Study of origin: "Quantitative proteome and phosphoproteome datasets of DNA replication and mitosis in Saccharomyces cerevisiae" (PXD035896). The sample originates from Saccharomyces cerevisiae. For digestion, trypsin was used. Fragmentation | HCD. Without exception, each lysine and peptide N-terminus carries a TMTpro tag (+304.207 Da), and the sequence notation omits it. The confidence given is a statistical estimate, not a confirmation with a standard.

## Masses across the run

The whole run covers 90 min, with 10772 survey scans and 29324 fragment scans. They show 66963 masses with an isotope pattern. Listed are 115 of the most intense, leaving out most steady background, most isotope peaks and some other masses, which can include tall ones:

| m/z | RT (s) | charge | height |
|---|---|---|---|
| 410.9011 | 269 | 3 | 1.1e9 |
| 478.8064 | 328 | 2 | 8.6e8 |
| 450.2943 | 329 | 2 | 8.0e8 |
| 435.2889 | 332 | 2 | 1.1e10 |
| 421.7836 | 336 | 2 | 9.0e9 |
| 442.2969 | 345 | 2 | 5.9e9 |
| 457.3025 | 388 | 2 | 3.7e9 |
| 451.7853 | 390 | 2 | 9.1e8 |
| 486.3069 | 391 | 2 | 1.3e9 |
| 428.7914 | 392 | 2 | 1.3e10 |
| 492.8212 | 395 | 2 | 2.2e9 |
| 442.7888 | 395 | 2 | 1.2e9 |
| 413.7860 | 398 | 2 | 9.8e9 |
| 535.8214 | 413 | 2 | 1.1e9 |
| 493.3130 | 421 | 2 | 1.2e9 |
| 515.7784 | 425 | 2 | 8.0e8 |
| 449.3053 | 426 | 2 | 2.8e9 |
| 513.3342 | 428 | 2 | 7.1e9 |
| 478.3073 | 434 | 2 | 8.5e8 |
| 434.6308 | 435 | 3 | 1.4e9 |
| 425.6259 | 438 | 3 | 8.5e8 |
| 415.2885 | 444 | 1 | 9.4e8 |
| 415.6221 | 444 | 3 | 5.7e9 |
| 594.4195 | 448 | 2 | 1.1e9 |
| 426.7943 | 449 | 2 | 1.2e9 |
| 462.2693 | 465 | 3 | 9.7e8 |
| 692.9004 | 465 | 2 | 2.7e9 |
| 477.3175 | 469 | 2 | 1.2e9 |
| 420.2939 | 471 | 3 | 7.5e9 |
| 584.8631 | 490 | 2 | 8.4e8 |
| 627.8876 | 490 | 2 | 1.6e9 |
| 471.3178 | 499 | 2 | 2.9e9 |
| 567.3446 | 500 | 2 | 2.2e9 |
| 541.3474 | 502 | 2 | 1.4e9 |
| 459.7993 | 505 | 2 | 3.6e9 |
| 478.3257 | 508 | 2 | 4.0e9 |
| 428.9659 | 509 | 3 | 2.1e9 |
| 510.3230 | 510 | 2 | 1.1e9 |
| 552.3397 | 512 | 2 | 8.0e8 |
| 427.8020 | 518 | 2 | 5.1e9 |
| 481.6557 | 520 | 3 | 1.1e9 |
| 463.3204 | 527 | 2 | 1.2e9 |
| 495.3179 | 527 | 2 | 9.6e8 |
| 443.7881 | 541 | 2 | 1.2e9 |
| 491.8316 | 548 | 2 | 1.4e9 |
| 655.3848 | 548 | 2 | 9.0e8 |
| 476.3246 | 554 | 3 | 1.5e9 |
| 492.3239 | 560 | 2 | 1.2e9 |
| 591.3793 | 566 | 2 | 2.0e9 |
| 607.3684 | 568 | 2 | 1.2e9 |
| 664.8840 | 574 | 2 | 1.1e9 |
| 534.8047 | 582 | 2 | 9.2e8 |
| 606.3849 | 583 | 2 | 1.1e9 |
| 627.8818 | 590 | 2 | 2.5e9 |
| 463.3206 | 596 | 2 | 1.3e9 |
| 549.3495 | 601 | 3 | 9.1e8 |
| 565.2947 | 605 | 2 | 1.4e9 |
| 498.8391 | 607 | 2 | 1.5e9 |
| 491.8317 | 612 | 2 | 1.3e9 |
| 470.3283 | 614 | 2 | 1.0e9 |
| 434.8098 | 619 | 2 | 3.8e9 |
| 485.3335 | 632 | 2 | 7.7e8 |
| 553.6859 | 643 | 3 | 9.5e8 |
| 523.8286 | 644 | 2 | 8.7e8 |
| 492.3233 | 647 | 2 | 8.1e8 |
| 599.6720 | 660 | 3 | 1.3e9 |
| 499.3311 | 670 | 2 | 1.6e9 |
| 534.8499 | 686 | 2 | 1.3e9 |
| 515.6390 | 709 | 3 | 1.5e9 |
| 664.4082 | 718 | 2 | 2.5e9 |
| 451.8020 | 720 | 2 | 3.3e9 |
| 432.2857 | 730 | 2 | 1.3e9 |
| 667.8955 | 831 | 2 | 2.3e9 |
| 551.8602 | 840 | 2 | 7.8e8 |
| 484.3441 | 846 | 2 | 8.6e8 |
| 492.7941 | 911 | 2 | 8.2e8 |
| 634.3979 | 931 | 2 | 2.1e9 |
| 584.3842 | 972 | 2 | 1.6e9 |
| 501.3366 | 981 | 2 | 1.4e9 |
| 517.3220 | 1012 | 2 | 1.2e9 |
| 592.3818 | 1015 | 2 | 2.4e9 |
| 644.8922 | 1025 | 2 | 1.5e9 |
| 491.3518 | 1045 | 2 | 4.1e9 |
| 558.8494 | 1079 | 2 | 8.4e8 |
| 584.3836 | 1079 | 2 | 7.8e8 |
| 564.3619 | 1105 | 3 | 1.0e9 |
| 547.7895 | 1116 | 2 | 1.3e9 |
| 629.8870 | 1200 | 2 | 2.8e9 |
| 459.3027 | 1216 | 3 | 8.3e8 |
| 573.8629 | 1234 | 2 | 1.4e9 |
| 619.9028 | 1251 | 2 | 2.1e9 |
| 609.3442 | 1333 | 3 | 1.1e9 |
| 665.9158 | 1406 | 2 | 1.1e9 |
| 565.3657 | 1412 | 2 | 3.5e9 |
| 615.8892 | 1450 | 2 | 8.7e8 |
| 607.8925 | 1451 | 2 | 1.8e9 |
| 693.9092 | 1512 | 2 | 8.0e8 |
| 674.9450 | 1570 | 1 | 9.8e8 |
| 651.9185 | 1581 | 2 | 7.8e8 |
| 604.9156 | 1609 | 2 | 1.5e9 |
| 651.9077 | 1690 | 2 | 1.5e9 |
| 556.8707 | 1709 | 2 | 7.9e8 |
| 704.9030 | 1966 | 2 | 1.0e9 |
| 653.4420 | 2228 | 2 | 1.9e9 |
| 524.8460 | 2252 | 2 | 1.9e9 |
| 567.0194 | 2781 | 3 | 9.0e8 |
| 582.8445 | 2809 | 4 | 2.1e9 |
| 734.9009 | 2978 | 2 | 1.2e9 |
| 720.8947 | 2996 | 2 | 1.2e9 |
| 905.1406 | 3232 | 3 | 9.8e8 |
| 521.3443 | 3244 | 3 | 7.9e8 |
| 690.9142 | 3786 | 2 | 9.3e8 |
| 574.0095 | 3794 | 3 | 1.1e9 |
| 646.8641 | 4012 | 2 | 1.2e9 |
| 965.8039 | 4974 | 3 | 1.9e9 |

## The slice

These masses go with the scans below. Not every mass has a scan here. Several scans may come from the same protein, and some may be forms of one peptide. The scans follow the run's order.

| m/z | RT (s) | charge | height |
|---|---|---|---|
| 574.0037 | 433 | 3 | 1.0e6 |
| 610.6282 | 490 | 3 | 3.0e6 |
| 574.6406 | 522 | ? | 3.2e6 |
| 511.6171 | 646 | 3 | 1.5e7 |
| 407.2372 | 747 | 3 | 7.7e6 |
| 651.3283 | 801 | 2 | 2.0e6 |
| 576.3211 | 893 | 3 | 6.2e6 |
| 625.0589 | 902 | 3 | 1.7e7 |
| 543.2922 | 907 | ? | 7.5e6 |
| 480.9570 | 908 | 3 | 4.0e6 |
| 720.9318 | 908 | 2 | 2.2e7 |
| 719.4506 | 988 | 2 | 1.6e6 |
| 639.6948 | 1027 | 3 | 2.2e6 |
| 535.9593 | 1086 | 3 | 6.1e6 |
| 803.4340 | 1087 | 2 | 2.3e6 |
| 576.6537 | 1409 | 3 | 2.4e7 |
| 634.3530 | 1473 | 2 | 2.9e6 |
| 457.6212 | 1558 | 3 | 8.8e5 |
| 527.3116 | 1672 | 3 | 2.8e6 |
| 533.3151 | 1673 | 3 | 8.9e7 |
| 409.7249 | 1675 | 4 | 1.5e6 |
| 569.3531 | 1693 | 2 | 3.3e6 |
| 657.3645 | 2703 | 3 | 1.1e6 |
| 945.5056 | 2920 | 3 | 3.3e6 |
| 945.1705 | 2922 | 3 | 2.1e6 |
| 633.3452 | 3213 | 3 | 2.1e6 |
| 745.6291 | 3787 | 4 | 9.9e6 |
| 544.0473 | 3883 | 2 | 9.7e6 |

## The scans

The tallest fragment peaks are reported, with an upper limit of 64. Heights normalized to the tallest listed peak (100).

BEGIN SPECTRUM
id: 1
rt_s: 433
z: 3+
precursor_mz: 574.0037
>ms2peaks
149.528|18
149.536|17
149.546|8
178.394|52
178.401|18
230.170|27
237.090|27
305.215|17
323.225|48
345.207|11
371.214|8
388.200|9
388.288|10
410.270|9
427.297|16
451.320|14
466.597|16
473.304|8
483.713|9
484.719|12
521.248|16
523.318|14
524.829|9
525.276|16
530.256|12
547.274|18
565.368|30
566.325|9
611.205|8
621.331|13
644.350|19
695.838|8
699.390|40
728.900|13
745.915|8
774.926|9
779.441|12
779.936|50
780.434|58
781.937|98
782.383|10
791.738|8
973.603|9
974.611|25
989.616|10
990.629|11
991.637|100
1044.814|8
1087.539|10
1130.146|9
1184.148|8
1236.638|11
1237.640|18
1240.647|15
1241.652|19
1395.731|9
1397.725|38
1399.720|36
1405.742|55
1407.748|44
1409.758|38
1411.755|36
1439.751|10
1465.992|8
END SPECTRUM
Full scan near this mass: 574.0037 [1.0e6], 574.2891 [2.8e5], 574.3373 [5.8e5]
Suggested sequence: no reliable match

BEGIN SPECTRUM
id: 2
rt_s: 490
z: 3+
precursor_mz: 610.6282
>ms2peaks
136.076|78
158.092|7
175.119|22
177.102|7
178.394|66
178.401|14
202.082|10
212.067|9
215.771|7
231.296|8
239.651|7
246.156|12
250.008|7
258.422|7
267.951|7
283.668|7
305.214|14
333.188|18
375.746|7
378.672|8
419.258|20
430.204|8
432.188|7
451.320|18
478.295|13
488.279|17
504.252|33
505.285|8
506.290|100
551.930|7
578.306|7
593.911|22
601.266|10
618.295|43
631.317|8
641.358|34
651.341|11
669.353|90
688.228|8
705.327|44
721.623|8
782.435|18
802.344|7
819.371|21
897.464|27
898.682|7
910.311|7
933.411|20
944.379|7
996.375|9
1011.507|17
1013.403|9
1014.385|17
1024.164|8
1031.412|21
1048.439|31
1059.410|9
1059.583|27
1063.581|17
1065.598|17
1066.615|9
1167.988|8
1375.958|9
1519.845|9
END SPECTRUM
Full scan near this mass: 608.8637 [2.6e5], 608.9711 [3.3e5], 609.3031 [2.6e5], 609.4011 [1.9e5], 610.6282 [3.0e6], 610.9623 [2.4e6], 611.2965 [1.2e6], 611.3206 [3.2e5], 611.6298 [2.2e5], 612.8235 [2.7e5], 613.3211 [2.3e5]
Suggested sequence: NSYLDNNSNGNSAR
Est. probability: 99%
Peak labels: immonium Y (136.076); y1-NH3 (158.092); y1 (175.119); internal NS (202.082); y2 (246.156); intact tag (305.214); y3 (333.188); b1 (419.258); y4-NH3 (430.204); a2 (478.295); b2-H2O (488.279); y5 (504.252); b2 (506.290); y6-NH3 (601.266); y6 (618.295); a3 (641.358); b3-H2O (651.341); b3 (669.353); y7 (705.327); b4 (782.435); y8-NH3 (802.344); y8 (819.371); b5 (897.464); y9 (933.411); b6 (1011.507); y10-NH3 (1031.412); y10 (1048.439)

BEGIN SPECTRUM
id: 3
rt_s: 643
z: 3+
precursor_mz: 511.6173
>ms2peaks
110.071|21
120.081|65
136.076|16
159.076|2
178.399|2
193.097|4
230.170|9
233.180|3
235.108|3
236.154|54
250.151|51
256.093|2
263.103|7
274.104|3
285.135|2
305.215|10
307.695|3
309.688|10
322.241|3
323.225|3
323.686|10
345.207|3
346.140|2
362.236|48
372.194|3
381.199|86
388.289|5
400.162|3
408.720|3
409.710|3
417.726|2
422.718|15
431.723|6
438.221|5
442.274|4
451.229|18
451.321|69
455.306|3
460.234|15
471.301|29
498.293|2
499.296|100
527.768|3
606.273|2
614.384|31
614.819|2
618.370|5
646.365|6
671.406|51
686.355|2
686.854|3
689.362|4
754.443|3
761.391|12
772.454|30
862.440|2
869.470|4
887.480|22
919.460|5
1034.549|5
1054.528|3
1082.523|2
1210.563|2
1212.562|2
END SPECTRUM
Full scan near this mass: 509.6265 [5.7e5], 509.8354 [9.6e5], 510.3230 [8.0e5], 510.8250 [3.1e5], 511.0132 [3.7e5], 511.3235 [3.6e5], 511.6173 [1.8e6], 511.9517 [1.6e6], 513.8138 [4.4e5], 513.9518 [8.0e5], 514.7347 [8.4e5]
Suggested sequence: GHFDTGYK
Est. probability: 99%
Peak labels: immonium H (110.071); immonium F (120.081); immonium Y (136.076); internal TG (159.076); internal FD-CO (235.108); b2++ (250.151); internal DTG-H2O (256.093); internal FD (263.103); internal DTG (274.104); internal HF (285.135); intact tag (305.215); y2++ (307.695); b3++ (323.686); b1 (362.236); b4-H2O++ (372.194); b4++ (381.199); internal HFD (400.162); b5-H2O++ (422.718); b5++ (431.723); b6-H2O++ (451.229); y1 (451.321); b6++ (460.234); a2 (471.301); b2 (499.296); y2 (614.384); a3 (618.370); b3 (646.365); y3 (671.406); y4-H2O (754.443); b4 (761.391); y4 (772.454); b5 (862.440); y5-H2O (869.470); y5 (887.480); b6 (919.460); y6 (1034.549); a7 (1054.528); b7 (1082.523)

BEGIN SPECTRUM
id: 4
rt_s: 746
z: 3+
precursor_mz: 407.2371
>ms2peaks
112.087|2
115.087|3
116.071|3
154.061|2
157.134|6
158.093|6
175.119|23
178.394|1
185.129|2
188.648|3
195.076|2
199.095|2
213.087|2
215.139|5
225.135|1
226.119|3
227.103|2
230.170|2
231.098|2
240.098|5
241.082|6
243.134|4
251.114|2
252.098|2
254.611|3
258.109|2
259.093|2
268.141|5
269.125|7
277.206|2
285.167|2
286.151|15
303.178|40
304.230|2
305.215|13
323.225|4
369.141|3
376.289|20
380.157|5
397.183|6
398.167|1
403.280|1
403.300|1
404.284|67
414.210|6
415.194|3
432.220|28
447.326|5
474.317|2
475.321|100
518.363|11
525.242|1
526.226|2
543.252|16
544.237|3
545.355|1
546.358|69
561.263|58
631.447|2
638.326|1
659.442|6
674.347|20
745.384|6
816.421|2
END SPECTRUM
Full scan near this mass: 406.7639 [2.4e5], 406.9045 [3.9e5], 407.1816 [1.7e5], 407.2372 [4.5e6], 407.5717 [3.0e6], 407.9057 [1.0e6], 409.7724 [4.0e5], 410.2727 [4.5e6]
Suggested sequence: VAALEEQR
Est. probability: 99%
Peak labels: immonium R-NH3 (112.087); internal AL-CO (157.134); y1-NH3 (158.093); y1 (175.119); internal AL (185.129); internal LE-CO (215.139); internal EE-CO (231.098); internal EQ-H2O (240.098); internal EE-H2O (241.082); internal LE (243.134); internal EQ (258.109); internal EE (259.093); y2-H2O (285.167); y2-NH3 (286.151); y2 (303.178); intact tag (305.215); a1 (376.289); b1 (404.284); y3-H2O (414.210); y3-NH3 (415.194); y3 (432.220); a2 (447.326); b2 (475.321); a3 (518.363); y4-H2O (543.252); y4-NH3 (544.237); b3 (546.358); y4 (561.263); a4 (631.447); b4 (659.442); y5 (674.347); y6 (745.384); y7 (816.421)

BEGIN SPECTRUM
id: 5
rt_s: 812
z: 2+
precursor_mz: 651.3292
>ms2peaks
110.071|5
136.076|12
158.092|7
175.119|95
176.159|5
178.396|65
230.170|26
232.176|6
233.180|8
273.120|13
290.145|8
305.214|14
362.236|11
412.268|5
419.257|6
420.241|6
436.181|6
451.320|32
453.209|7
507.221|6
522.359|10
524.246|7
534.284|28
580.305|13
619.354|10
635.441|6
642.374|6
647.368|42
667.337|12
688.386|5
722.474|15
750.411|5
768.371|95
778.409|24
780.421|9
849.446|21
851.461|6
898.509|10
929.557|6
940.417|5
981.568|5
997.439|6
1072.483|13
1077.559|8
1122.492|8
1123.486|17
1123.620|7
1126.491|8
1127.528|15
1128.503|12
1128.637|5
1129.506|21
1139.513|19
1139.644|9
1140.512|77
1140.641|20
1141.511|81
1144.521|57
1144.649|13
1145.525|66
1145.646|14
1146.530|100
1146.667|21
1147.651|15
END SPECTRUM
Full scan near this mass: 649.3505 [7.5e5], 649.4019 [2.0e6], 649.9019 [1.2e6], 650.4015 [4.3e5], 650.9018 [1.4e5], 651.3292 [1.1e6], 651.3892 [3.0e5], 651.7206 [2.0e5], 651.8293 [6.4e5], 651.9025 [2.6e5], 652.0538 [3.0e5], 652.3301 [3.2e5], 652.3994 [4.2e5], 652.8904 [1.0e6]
Suggested sequence: unidentified

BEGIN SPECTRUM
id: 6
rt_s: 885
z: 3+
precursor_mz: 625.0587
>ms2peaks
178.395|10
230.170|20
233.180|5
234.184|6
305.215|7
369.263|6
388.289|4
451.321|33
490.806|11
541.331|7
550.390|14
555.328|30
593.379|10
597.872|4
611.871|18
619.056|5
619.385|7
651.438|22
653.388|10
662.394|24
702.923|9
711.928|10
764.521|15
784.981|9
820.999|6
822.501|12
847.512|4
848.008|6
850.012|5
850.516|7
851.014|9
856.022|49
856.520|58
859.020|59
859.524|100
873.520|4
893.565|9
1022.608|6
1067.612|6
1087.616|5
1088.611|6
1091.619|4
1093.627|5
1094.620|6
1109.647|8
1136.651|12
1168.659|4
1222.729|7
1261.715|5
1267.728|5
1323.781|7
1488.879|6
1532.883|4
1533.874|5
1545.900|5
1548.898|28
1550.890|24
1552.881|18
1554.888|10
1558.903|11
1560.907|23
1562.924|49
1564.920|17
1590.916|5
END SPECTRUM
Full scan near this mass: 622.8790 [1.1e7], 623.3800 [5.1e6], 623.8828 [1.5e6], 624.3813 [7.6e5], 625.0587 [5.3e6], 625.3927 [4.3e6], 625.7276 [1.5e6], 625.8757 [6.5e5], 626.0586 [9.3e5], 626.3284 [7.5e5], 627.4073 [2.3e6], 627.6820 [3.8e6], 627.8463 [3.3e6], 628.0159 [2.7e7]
Suggested sequence: KNEELTVK
Est. probability: 99%
Peak labels: intact tag (305.215); b1++ (369.263); y1 (451.321); b3++ (490.806); y2 (550.390); b4++ (555.328); b5++ (611.871); precursor-H2O+++ (619.056); precursor-NH3+++ (619.385); y3 (651.438); b6-H2O++ (653.388); b6++ (662.394); b7-H2O++ (702.923); b7++ (711.928); y4 (764.521); y5 (893.565); y6 (1022.608); b4 (1109.647); y7 (1136.651); b5 (1222.729); b6 (1323.781)

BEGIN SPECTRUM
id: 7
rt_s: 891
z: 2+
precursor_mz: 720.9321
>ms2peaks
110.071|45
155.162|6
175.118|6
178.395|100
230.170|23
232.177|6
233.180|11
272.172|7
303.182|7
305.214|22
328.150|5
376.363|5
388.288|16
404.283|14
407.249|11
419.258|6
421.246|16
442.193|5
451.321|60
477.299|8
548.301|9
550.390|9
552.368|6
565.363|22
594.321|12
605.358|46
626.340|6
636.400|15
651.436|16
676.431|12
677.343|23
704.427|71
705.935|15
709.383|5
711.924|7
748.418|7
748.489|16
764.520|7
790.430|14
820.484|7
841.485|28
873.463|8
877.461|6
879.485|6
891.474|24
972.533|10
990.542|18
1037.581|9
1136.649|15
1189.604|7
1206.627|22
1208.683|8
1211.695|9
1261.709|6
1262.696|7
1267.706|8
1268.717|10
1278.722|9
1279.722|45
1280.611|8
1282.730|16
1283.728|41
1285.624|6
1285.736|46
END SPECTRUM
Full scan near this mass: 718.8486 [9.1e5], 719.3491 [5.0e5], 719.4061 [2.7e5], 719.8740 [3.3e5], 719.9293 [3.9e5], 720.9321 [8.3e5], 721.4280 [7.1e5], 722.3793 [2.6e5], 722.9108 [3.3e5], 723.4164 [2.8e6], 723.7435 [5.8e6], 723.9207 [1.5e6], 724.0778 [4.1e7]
Against scan 6, the neutral mass is about 432.30 Da lighter. Recurring here: that scan's y1, y2, y3 and y4. Moved by the same mass: scan 6's b4 to 677.343 (b3 here), b5 to 790.430 (b4 here), b6 to 891.474 (b5 here).
Suggested sequence: NEELTVK
Est. probability: 98%
Peak labels: intact tag (305.214); b1 (419.258); y1 (451.321); b2 (548.301); y2 (550.390); y3 (651.436); b3 (677.343); precursor-H2O++ (711.924); y4 (764.520); b4 (790.430); b5-H2O (873.463); b5 (891.474); b6-H2O (972.533); b6 (990.542)

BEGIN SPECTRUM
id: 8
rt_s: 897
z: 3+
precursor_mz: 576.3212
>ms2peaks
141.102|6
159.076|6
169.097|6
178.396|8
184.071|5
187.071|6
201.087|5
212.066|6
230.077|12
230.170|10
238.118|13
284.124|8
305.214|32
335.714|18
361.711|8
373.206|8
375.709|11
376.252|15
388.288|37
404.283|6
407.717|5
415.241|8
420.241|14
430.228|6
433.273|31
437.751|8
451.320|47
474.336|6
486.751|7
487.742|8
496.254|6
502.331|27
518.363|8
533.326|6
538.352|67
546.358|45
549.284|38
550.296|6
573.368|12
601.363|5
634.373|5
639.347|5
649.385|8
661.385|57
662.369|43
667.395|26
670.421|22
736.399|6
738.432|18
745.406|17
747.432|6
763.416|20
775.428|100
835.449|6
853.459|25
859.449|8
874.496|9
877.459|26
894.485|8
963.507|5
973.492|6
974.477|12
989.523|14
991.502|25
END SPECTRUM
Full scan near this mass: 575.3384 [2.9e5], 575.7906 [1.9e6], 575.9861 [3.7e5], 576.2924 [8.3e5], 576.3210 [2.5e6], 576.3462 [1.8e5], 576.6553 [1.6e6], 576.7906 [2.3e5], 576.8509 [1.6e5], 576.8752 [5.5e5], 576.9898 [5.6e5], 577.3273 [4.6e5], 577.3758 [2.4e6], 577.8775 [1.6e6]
Suggested sequence: AGLDNVDAESK
Est. probability: 99%
Peak labels: internal DA-CO (159.076); internal DA (187.071); internal AE (201.087); internal DN (230.077); intact tag (305.214); b1 (376.252); b2 (433.273); y1 (451.320); a3 (518.363); y2 (538.352); b3 (546.358); y3-H2O (649.385); b4 (661.385); y3 (667.395); y4 (738.432); a5 (747.432); b5 (775.428); y5-H2O (835.449); y5 (853.459); b6 (874.496); b7 (989.523)

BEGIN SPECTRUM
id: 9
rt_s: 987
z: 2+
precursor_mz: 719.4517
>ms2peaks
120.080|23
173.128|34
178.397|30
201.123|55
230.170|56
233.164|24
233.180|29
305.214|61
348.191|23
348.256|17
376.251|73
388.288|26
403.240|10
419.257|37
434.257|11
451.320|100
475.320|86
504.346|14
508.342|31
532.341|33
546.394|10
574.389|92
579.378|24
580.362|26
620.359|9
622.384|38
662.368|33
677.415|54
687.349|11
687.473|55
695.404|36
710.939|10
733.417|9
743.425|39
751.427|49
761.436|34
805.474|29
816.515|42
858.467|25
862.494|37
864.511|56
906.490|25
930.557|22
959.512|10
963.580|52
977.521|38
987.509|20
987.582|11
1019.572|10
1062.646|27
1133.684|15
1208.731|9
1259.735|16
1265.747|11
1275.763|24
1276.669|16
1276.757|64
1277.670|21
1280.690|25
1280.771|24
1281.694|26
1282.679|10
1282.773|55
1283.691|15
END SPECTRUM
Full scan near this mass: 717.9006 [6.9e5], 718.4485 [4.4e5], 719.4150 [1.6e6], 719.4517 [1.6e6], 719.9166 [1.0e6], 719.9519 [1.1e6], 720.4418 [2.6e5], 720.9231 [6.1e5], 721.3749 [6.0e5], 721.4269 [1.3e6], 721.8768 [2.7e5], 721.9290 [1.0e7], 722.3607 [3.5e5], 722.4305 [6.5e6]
Suggested sequence: AVVIENGK
Est. probability: 99%
Peak labels: intact tag (305.214); a1 (348.256); b1 (376.251); y1 (451.320); b2 (475.320); y2 (508.342); a3 (546.394); b3 (574.389); y3 (622.384); b4 (687.473); precursor-NH3++ (710.939); y4-H2O (733.417); y4 (751.427); b5 (816.515); y5 (864.511); b6 (930.557); y6 (963.580); b7 (987.582); y7 (1062.646)

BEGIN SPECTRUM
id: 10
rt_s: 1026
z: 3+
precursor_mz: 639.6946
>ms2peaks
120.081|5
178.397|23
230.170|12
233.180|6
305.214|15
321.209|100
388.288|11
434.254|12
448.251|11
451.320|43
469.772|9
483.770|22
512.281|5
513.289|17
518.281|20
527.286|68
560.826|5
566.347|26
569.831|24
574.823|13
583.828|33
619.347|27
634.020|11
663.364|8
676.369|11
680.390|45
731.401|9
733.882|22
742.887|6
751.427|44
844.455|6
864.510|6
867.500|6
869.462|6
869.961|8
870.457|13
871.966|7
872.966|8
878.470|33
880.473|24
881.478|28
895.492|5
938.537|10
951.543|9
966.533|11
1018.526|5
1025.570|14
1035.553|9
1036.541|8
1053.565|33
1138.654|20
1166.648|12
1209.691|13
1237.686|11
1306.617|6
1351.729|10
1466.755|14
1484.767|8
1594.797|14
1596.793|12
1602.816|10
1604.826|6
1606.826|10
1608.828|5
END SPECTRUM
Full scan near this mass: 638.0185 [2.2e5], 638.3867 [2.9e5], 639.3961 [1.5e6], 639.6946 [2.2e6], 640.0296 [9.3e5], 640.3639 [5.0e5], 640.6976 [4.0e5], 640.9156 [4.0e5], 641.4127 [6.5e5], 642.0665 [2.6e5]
Suggested sequence: RGETFASLANDK
Est. probability: 99%
Peak labels: immonium F (120.081); intact tag (305.214); b5++ (448.251); y1 (451.320); b6++ (483.770); b7-H2O++ (518.281); b7++ (527.286); y2 (566.347); b8-H2O++ (574.823); b8++ (583.828); b9++ (619.347); precursor-NH3+++ (634.020); y3-NH3 (663.364); b10++ (676.369); y3 (680.390); b4-NH3 (731.401); b11++ (733.882); y4 (751.427); y5 (864.510); a5 (867.500); b5-NH3 (878.470); b5 (895.492); a6 (938.537); y6 (951.543); b6 (966.533); a7 (1025.570); b7-H2O (1035.553); b7-NH3 (1036.541); b7 (1053.565); a8 (1138.654); b8 (1166.648); a9 (1209.691); b9 (1237.686); b10 (1351.729); b11 (1466.755)

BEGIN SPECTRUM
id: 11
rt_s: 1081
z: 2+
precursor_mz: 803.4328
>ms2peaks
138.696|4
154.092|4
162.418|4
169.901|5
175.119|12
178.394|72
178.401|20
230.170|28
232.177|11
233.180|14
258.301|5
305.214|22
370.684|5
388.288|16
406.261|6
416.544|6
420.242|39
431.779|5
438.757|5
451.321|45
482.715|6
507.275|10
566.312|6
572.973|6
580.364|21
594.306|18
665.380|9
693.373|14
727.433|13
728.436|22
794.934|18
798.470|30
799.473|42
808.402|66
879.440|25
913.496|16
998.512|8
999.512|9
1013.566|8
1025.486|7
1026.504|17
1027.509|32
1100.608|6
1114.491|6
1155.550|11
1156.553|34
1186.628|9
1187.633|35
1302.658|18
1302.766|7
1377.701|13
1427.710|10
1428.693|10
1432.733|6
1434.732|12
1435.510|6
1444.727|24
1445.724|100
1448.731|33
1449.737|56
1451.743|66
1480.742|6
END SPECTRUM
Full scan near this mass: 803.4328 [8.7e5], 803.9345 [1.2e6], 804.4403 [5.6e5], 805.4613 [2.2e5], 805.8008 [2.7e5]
Suggested sequence: DSSVDAFEK
Est. probability: 99%
Peak labels: intact tag (305.214); b1 (420.242); y1 (451.321); b2 (507.275); a3 (566.312); y2 (580.364); b3 (594.306); a4 (665.380); b4 (693.373); y3 (727.433); y4 (798.470); b5 (808.402); b6 (879.440); y5 (913.496); a7 (998.512); a7 iso1 (999.512); b7 (1026.504); b8 (1155.550); y8 (1186.628)

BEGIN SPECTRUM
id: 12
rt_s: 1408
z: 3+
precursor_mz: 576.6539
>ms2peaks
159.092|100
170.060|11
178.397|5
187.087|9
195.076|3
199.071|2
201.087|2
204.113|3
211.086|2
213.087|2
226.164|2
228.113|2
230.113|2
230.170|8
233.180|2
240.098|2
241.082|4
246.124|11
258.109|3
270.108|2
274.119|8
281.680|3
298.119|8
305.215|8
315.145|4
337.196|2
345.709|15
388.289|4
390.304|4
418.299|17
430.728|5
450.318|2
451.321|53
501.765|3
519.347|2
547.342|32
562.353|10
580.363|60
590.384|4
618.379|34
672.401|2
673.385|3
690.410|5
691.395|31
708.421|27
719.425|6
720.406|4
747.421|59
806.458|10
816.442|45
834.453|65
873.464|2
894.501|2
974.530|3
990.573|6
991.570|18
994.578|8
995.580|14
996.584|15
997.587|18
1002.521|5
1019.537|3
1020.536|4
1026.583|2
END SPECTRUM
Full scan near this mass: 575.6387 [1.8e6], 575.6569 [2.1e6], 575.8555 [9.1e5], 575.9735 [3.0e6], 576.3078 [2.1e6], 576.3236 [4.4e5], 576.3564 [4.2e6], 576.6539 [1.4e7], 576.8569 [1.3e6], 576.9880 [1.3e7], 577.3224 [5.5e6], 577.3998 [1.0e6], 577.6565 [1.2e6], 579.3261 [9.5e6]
Suggested sequence: LEAESWQEK
Est. probability: 99%
Peak labels: immonium W (159.092); internal EA (201.087); y1++ (226.164); internal QE-CO (230.113); internal QE-H2O (240.098); internal SW-CO (246.124); internal QE (258.109); internal SW (274.119); y2-H2O++ (281.680); intact tag (305.215); internal WQ (315.145); y3-H2O++ (345.709); a1 (390.304); b1 (418.299); y1 (451.321); a2 (519.347); b2 (547.342); y2-H2O (562.353); y2 (580.363); a3 (590.384); b3 (618.379); y3-H2O (690.410); y3-NH3 (691.395); y3 (708.421); a4 (719.425); b4 (747.421); a5 (806.458); b5-H2O (816.442); b5 (834.453); y4 (894.501); b6-H2O (1002.521); b6 (1020.536)

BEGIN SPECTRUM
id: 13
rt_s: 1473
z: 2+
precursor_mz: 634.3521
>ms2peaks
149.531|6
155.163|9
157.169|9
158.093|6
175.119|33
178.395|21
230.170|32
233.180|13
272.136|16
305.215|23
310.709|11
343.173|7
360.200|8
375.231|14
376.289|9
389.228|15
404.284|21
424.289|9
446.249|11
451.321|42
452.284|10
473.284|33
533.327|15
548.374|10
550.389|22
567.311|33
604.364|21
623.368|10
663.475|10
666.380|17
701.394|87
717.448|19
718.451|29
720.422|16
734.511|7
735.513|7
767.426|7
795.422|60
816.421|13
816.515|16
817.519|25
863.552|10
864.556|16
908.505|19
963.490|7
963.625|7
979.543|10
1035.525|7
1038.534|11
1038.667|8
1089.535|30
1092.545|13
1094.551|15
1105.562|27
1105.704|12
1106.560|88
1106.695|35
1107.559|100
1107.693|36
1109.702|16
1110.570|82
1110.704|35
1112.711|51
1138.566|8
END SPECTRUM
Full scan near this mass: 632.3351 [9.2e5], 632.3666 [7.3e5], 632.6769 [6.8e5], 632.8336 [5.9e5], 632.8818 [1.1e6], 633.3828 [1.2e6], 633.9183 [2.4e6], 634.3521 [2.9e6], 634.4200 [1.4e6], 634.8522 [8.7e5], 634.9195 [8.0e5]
Suggested sequence: FDVEIANR
Est. probability: 99%
Peak labels: y1-NH3 (158.093); y1 (175.119); y2-NH3 (272.136); intact tag (305.215); y3-NH3 (343.173); y3 (360.200); a1 (424.289); b1 (452.284); y4 (473.284); b2 (567.311); b3 (666.380); y6 (701.394); a4 (767.426); b4 (795.422); y7 (816.421); b5 (908.505); b6 (979.543)

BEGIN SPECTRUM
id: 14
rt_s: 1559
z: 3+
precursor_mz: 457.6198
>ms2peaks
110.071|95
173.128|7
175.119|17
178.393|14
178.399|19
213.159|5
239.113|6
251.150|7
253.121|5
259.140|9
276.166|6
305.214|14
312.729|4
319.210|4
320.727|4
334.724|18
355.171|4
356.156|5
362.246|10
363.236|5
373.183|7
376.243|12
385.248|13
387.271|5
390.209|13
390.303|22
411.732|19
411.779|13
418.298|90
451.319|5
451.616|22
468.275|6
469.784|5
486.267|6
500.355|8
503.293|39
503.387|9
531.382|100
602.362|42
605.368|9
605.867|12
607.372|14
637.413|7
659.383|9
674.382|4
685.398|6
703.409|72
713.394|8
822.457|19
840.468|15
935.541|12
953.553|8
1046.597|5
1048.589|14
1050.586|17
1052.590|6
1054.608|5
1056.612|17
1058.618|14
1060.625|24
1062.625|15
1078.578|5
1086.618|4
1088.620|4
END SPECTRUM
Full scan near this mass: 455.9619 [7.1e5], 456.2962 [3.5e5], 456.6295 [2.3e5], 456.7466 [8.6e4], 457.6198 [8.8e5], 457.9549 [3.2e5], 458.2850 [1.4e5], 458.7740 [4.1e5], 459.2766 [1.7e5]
Suggested sequence: ILHTVLNTR
Est. probability: 99%
Peak labels: immonium H (110.071); y1 (175.119); internal VL (213.159); internal HT (239.113); internal LH (251.150); y2-NH3 (259.140); y2 (276.166); intact tag (305.214); b3++ (334.724); y3-NH3 (373.183); b4-H2O++ (376.243); b4++ (385.248); y3 (390.209); a1 (390.303); y7-H2O++ (411.732); b1 (418.298); precursor-H2O+++ (451.616); y8-H2O++ (468.275); y4-NH3 (486.267); y4 (503.293); a2 (503.387); b2 (531.382); y5 (602.362); y6-H2O (685.398); y6 (703.409); y7-H2O (822.457); y7 (840.468); y8-H2O (935.541); y8 (953.553)

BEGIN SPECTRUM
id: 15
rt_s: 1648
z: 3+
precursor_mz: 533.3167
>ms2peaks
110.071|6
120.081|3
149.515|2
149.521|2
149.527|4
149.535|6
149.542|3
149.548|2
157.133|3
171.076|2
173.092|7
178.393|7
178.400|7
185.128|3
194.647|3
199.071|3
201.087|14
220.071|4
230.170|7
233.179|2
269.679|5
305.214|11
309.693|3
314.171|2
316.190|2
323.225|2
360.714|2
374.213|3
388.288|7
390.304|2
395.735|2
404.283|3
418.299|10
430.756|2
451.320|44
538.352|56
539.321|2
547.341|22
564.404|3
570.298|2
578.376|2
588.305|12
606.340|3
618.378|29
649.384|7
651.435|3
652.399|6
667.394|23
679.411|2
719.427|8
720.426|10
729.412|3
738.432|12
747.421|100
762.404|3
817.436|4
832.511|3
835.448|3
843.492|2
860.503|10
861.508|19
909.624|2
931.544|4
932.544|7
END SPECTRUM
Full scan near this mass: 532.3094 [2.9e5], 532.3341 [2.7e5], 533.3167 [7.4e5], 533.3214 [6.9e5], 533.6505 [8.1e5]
Suggested sequence: LEAELAESK
Est. probability: 99%
Peak labels: internal LA-CO (157.133); internal EA-CO (173.092); internal LA (185.128); internal EA (201.087); y2++ (269.679); intact tag (305.214); internal AEL (314.171); y4-H2O++ (360.714); a1 (390.304); b1 (418.299); y1 (451.320); y2 (538.352); b2 (547.341); b3 (618.378); y3-H2O (649.384); y3 (667.394); a4 (719.427); y4-H2O (720.426); b4-H2O (729.412); y4 (738.432); b4 (747.421); a5 (832.511); b5 (860.503); b6 (931.544)

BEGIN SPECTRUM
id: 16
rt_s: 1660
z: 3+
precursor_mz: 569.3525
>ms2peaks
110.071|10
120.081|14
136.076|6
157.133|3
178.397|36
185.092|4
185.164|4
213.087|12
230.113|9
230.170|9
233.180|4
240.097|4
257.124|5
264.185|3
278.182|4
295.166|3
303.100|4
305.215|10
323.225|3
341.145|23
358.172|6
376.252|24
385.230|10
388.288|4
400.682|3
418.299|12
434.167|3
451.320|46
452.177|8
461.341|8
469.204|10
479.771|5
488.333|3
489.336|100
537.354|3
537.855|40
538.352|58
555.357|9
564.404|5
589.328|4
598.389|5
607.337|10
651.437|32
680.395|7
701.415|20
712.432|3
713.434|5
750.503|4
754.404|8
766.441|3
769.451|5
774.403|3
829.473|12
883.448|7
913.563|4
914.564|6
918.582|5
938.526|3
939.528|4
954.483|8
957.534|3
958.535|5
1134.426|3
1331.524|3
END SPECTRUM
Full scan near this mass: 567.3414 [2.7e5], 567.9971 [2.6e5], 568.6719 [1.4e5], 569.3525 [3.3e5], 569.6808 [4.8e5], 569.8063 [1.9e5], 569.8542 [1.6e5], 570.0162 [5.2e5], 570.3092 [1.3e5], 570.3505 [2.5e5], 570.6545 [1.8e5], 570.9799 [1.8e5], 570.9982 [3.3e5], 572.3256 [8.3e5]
Suggested sequence: not identified

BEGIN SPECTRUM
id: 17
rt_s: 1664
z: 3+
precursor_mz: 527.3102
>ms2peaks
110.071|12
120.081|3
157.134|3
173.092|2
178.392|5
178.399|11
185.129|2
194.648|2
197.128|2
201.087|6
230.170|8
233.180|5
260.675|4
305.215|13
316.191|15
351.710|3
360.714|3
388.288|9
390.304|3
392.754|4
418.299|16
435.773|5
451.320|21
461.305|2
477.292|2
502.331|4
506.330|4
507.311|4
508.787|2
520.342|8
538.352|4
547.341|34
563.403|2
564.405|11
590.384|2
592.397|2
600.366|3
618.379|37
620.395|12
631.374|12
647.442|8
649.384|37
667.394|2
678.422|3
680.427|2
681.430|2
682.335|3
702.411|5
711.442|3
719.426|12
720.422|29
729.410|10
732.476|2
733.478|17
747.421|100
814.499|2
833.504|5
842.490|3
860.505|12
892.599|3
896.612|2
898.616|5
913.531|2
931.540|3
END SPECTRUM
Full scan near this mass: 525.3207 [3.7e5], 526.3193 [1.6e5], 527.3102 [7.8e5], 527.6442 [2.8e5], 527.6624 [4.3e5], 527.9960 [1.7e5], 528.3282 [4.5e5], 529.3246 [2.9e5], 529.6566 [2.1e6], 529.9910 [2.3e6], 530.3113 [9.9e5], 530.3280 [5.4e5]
Compared with scan 15, this peptide measures about 18.02 Da lighter. The peaks in common include that scan's b1, b2, b3, b4, b5, b6 and y1. Shifted by that mass, divided by the ion's charge: scan 15's y2 to 520.342, y2++ to 260.675, y3 to 649.384, y4 to 720.422.
Suggested sequence: LEAELAES(-h2o)K
Est. probability: 85%
Runners-up: something else (15%)
Peak labels: internal LA-CO (157.134); internal EA-CO (173.092); internal LA (185.129); internal EA (201.087); y2++ (260.675); intact tag (305.215); y3-H2O++ (316.191); y4-H2O++ (351.710); y4++ (360.714); a1 (390.304); b1 (418.299); y1 (451.320); y2-H2O (502.331); y7-NH3++ (508.787); y2 (520.342); b2 (547.341); a3 (590.384); b3-H2O (600.366); b3 (618.379); y3-H2O (631.374); y3 (649.384); y4-H2O (702.411); a4 (719.426); y4 (720.422); b4-H2O (729.410); b4 (747.421); y5 (833.504); b5-H2O (842.490); b5 (860.505); b6-H2O (913.531); b6 (931.540)

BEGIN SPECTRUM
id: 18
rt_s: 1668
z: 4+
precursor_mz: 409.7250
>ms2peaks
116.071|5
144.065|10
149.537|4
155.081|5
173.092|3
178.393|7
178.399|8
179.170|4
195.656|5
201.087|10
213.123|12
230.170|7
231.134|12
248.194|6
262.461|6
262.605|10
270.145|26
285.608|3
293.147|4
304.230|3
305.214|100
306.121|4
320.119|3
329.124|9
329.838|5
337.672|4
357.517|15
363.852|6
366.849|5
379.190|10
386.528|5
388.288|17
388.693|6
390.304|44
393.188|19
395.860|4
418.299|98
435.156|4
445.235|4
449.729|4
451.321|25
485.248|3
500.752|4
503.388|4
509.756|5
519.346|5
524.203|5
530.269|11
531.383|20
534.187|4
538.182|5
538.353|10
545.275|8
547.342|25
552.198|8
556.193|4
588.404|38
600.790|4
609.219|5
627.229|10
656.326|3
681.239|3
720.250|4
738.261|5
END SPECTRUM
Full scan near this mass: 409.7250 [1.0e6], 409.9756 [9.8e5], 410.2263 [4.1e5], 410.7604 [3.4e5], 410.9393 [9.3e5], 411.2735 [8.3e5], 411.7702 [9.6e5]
Suggested sequence: unassigned

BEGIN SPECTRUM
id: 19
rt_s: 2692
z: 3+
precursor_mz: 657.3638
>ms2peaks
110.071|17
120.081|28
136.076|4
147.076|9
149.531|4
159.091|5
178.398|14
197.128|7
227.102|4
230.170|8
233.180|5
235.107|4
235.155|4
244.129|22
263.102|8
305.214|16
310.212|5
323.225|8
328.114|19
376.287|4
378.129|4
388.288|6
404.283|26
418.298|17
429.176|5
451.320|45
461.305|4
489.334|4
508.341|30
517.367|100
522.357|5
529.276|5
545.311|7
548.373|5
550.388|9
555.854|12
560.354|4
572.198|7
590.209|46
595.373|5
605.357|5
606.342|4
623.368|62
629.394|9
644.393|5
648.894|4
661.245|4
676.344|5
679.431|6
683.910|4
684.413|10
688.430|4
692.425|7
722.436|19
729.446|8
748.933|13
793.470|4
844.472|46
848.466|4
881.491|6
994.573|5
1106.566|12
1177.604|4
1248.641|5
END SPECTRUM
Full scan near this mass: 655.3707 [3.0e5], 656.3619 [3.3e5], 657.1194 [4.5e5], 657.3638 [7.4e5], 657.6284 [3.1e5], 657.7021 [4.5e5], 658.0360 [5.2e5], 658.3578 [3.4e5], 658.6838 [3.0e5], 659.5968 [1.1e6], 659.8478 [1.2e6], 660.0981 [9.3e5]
Suggested sequence: VIPDDFDAAVN(deam)GK
Est. probability: 99%
Peak labels: immonium F (120.081); internal DF-CO (235.107); internal DF (263.102); intact tag (305.214); internal PDD (328.114); a1 (376.287); internal DDF (378.129); b1 (404.283); y1 (451.320); y2 (508.341); b2 (517.367); internal PDDFD (590.209); y3-H2O (605.357); y3-NH3 (606.342); y3 (623.368); internal PDDFDA (661.245); y4 (722.436); b4 (729.446); y5 (793.470); b5 (844.472); b7 (1106.566); b8 (1177.604); b9 (1248.641)

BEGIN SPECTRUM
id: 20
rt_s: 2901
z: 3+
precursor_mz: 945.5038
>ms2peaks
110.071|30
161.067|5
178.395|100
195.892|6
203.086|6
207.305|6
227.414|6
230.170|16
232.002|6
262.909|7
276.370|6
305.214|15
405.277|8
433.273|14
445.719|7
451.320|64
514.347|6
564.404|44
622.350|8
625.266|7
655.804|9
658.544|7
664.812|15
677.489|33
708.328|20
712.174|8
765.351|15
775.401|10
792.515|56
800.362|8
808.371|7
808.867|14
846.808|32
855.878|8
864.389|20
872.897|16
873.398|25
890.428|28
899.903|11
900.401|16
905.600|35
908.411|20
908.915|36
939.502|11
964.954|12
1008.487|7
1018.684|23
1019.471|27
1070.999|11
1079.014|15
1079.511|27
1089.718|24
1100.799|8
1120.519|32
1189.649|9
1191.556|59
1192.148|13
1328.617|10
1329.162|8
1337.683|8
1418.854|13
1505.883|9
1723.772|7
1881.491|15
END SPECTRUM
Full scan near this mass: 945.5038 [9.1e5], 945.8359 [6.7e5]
Suggested sequence: QNNNDETAHSNSQALLDLLK isolated at M+1
Est. probability: 99%
Peak labels: immonium H (110.071); intact tag (305.214); a1 (405.277); b1 (433.273); y1 (451.320); y2 (564.404); b9-H2O++ (655.804); b9++ (664.812); y3 (677.489); b10++ (708.328); b11++ (765.351); b4 (775.401); y4 (792.515); b12++ (808.867); b13-NH3++ (864.389); b13++ (872.897); b5-NH3 (873.398); b5 (890.428); b14-NH3++ (899.903); b14-NH3++ iso1 (900.401); y5 (905.600); b14++ (908.411); b14++ iso1 (908.915); precursor-NH3+++ (939.502); b15++ (964.954); y6 (1018.684); b6 (1019.471); b17++ (1079.014); b17++ iso1 (1079.511); y7 (1089.718); b7 (1120.519); b8 (1191.556); b9 (1328.617); y10 (1418.854); y11 (1505.883)

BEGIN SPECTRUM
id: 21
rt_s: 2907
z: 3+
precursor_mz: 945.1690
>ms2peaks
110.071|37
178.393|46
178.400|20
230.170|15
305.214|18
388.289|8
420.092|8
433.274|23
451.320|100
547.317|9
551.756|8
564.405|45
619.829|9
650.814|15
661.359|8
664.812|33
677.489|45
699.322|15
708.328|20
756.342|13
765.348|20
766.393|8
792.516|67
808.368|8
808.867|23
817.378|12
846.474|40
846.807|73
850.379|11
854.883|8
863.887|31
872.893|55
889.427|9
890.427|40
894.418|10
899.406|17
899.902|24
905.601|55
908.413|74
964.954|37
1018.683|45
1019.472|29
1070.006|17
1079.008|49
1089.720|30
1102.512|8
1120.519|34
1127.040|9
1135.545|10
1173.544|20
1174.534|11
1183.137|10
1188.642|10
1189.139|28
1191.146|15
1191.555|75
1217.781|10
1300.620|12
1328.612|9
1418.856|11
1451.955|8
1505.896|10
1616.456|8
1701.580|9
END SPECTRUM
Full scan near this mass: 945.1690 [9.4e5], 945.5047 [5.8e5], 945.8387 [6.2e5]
Suggested sequence: QNNNDETAHSNSQALLDLLK
Est. probability: 99%
Peak labels: immonium H (110.071); intact tag (305.214); b1 (433.274); y1 (451.320); b2 (547.317); y2 (564.405); b3 (661.359); b9++ (664.812); y3 (677.489); b10-H2O++ (699.322); b10++ (708.328); b11-H2O++ (756.342); b11++ (765.348); y4 (792.516); b12++ (808.867); b13-H2O++ (863.887); b13++ (872.893); b5 (890.427); b14-H2O++ (899.406); b14-NH3++ (899.902); y5 (905.601); b14++ (908.413); b15++ (964.954); y6 (1018.683); b6 (1019.472); b17-H2O++ (1070.006); b17++ (1079.008); y7 (1089.720); b7-H2O (1102.512); b7 (1120.519); b18-NH3++ (1127.040); b18++ (1135.545); b8-H2O (1173.544); b8-NH3 (1174.534); b8 (1191.555); y8 (1217.781); a9 (1300.620); b9 (1328.612); y10 (1418.856); y11 (1505.896)

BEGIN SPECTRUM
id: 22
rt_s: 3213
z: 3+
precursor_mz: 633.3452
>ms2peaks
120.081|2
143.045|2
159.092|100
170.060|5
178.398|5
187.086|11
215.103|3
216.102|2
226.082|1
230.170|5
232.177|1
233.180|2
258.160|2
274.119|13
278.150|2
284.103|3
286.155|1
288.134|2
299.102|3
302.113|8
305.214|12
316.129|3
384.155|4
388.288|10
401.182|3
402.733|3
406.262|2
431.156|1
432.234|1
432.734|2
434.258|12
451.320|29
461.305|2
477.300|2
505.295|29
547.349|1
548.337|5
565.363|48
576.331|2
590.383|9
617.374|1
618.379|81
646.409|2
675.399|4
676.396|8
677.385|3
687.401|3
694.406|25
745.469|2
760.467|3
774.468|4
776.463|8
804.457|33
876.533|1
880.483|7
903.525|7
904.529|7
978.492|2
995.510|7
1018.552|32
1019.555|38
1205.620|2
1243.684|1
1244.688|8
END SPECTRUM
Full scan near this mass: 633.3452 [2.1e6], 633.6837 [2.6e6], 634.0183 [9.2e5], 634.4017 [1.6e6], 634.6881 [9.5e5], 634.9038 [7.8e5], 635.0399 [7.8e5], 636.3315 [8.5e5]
Suggested sequence: EALWVDWENK
Est. probability: 90%
Peak labels: immonium W (159.092); internal VD (215.103); internal WV-CO (258.160); internal DW-CO (274.119); internal WV (286.155); internal WE-CO (288.134); internal DW (302.113); intact tag (305.214); internal WE (316.129); internal WVD (401.182); a1 (406.262); internal DWE (431.156); y4-NH3++ (432.234); b1 (434.258); y1 (451.320); a2 (477.300); b2 (505.295); y2-H2O (547.349); y2-NH3 (548.337); y2 (565.363); a3 (590.383); b3 (618.379); y3-H2O (676.396); y3-NH3 (677.385); y3 (694.406); a4 (776.463); b4 (804.457); y4 (880.483); b5 (903.525); b5 iso1 (904.529); y5-NH3 (978.492); y5 (995.510); b6 (1018.552); b6 iso1 (1019.555)

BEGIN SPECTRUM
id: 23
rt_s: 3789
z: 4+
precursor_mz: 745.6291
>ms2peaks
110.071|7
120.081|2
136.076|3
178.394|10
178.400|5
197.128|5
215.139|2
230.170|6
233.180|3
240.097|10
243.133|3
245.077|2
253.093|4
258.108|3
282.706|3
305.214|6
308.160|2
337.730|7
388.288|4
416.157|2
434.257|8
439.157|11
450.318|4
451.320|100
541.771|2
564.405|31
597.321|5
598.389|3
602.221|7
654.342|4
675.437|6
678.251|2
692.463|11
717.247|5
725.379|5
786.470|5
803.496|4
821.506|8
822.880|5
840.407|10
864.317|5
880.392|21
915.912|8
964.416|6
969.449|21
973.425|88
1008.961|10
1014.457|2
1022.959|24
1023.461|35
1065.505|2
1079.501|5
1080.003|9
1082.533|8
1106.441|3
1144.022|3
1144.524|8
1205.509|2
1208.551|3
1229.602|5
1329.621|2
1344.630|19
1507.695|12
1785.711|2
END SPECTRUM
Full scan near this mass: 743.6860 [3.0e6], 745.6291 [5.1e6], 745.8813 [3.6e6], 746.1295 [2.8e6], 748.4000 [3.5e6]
Suggested sequence: EYGADELFDYHDADVIEQIK isolated at M+1
Est. probability: 99%
Peak labels: immonium H (110.071); immonium F (120.081); immonium Y (136.076); internal EL-CO (215.139); internal EQ-H2O (240.097); internal EL (243.133); internal DE (245.077); internal HD (253.093); internal EQ (258.108); y2++ (282.706); intact tag (305.214); internal DYH (416.157); b1 (434.257); internal HDAD (439.157); y1 (451.320); y2 (564.405); b2 (597.321); b3 (654.342); y3-NH3 (675.437); y3 (692.463); b4 (725.379); y4-H2O (803.496); y4 (821.506); b11++ (822.880); b5 (840.407); b12++ (880.392); b13++ (915.912); b14-H2O++ (964.416); b6 (969.449); b14++ (973.425); b15++ (1022.959); b15++ iso1 (1023.461); b16++ (1079.501); b16++ iso1 (1080.003); b7 (1082.533); b17++ (1144.022); b17++ iso1 (1144.524); b8 (1229.602); b9 (1344.630); b10 (1507.695)

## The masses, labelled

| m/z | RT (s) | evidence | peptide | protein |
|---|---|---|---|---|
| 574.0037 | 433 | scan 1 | unknown | - |
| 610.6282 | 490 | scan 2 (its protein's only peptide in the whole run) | NSYLDNNSNGNSAR | IGD1 (rests on one peptide) |
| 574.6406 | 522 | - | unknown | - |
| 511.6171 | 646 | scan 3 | GHFDTGYK | LSC2 |
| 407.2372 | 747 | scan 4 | VAALEEQR | TPM1 |
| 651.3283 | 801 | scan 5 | unknown | - |
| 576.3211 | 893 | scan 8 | AGLDNVDAESK | SUI3 |
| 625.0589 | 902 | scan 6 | KNEELTVK | TPM1 |
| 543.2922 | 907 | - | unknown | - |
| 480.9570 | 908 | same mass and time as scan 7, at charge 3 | NEELTVK | TPM1 |
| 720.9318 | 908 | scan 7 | NEELTVK | TPM1 |
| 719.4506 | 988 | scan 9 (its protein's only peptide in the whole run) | AVVIENGK | YNL134C (rests on one peptide) |
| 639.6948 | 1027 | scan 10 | RGETFASLANDK | DCP2 |
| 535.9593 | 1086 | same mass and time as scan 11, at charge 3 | DSSVDAFEK | SUI3 |
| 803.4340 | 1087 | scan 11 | DSSVDAFEK | SUI3 |
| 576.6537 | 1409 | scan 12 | LEAESWQEK | TPM1 |
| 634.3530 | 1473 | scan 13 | FDVEIANR | FMP46 |
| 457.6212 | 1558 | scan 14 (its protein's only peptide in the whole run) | ILHTVLNTR | TY3B-I (or a close relative) (rests on one peptide) |
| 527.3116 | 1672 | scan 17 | LEAELAES(-h2o)K | TPM1 |
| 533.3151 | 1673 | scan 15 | LEAELAESK | TPM1 |
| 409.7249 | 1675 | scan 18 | unknown | - |
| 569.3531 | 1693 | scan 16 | unknown | - |
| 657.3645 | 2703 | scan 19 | VIPDDFDAAVN(deam)GK | SUI3 |
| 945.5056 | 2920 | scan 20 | QNNNDETAHSNSQALLDLLK isolated at M+1 | DCP2 |
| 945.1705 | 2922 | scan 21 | QNNNDETAHSNSQALLDLLK | DCP2 |
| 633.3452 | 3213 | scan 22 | EALWVDWENK | FMP46 |
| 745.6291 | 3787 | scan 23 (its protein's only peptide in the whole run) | EYGADELFDYHDADVIEQIK isolated at M+1 | YNL134C (rests on one peptide) |
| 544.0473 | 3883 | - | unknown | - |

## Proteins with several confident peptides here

- Scans 4, 6, 7, 12, 15 and 17: 5 peptides of Tropomyosin-1 (TPM1, P17536). These scans cover residues 13-21, 98-106, 161-168 and 174-181 of its 199 residues.
- Scans 8, 11 and 19: 3 peptides of Eukaryotic translation initiation factor 2 subunit beta (SUI3, P09064). These scans cover residues 24-36, 90-98 and 103-113 of its 285 residues.
- Scans 9 and 23: 2 peptides of Uncharacterized protein YNL134C (YNL134C, P53912). These scans cover residues 11-18 and 218-237 of its 376 residues.
- Scans 10, 20 and 21: 2 peptides of m7GpppN-mRNA hydrolase (DCP2, P53550). These scans cover residues 478-497 and 707-718 of its 970 residues.
- Scans 13 and 22: 2 peptides of Putative redox protein FMP46, mitochondrial (FMP46, P36141). These scans cover residues 42-49 and 107-116 of its 133 residues.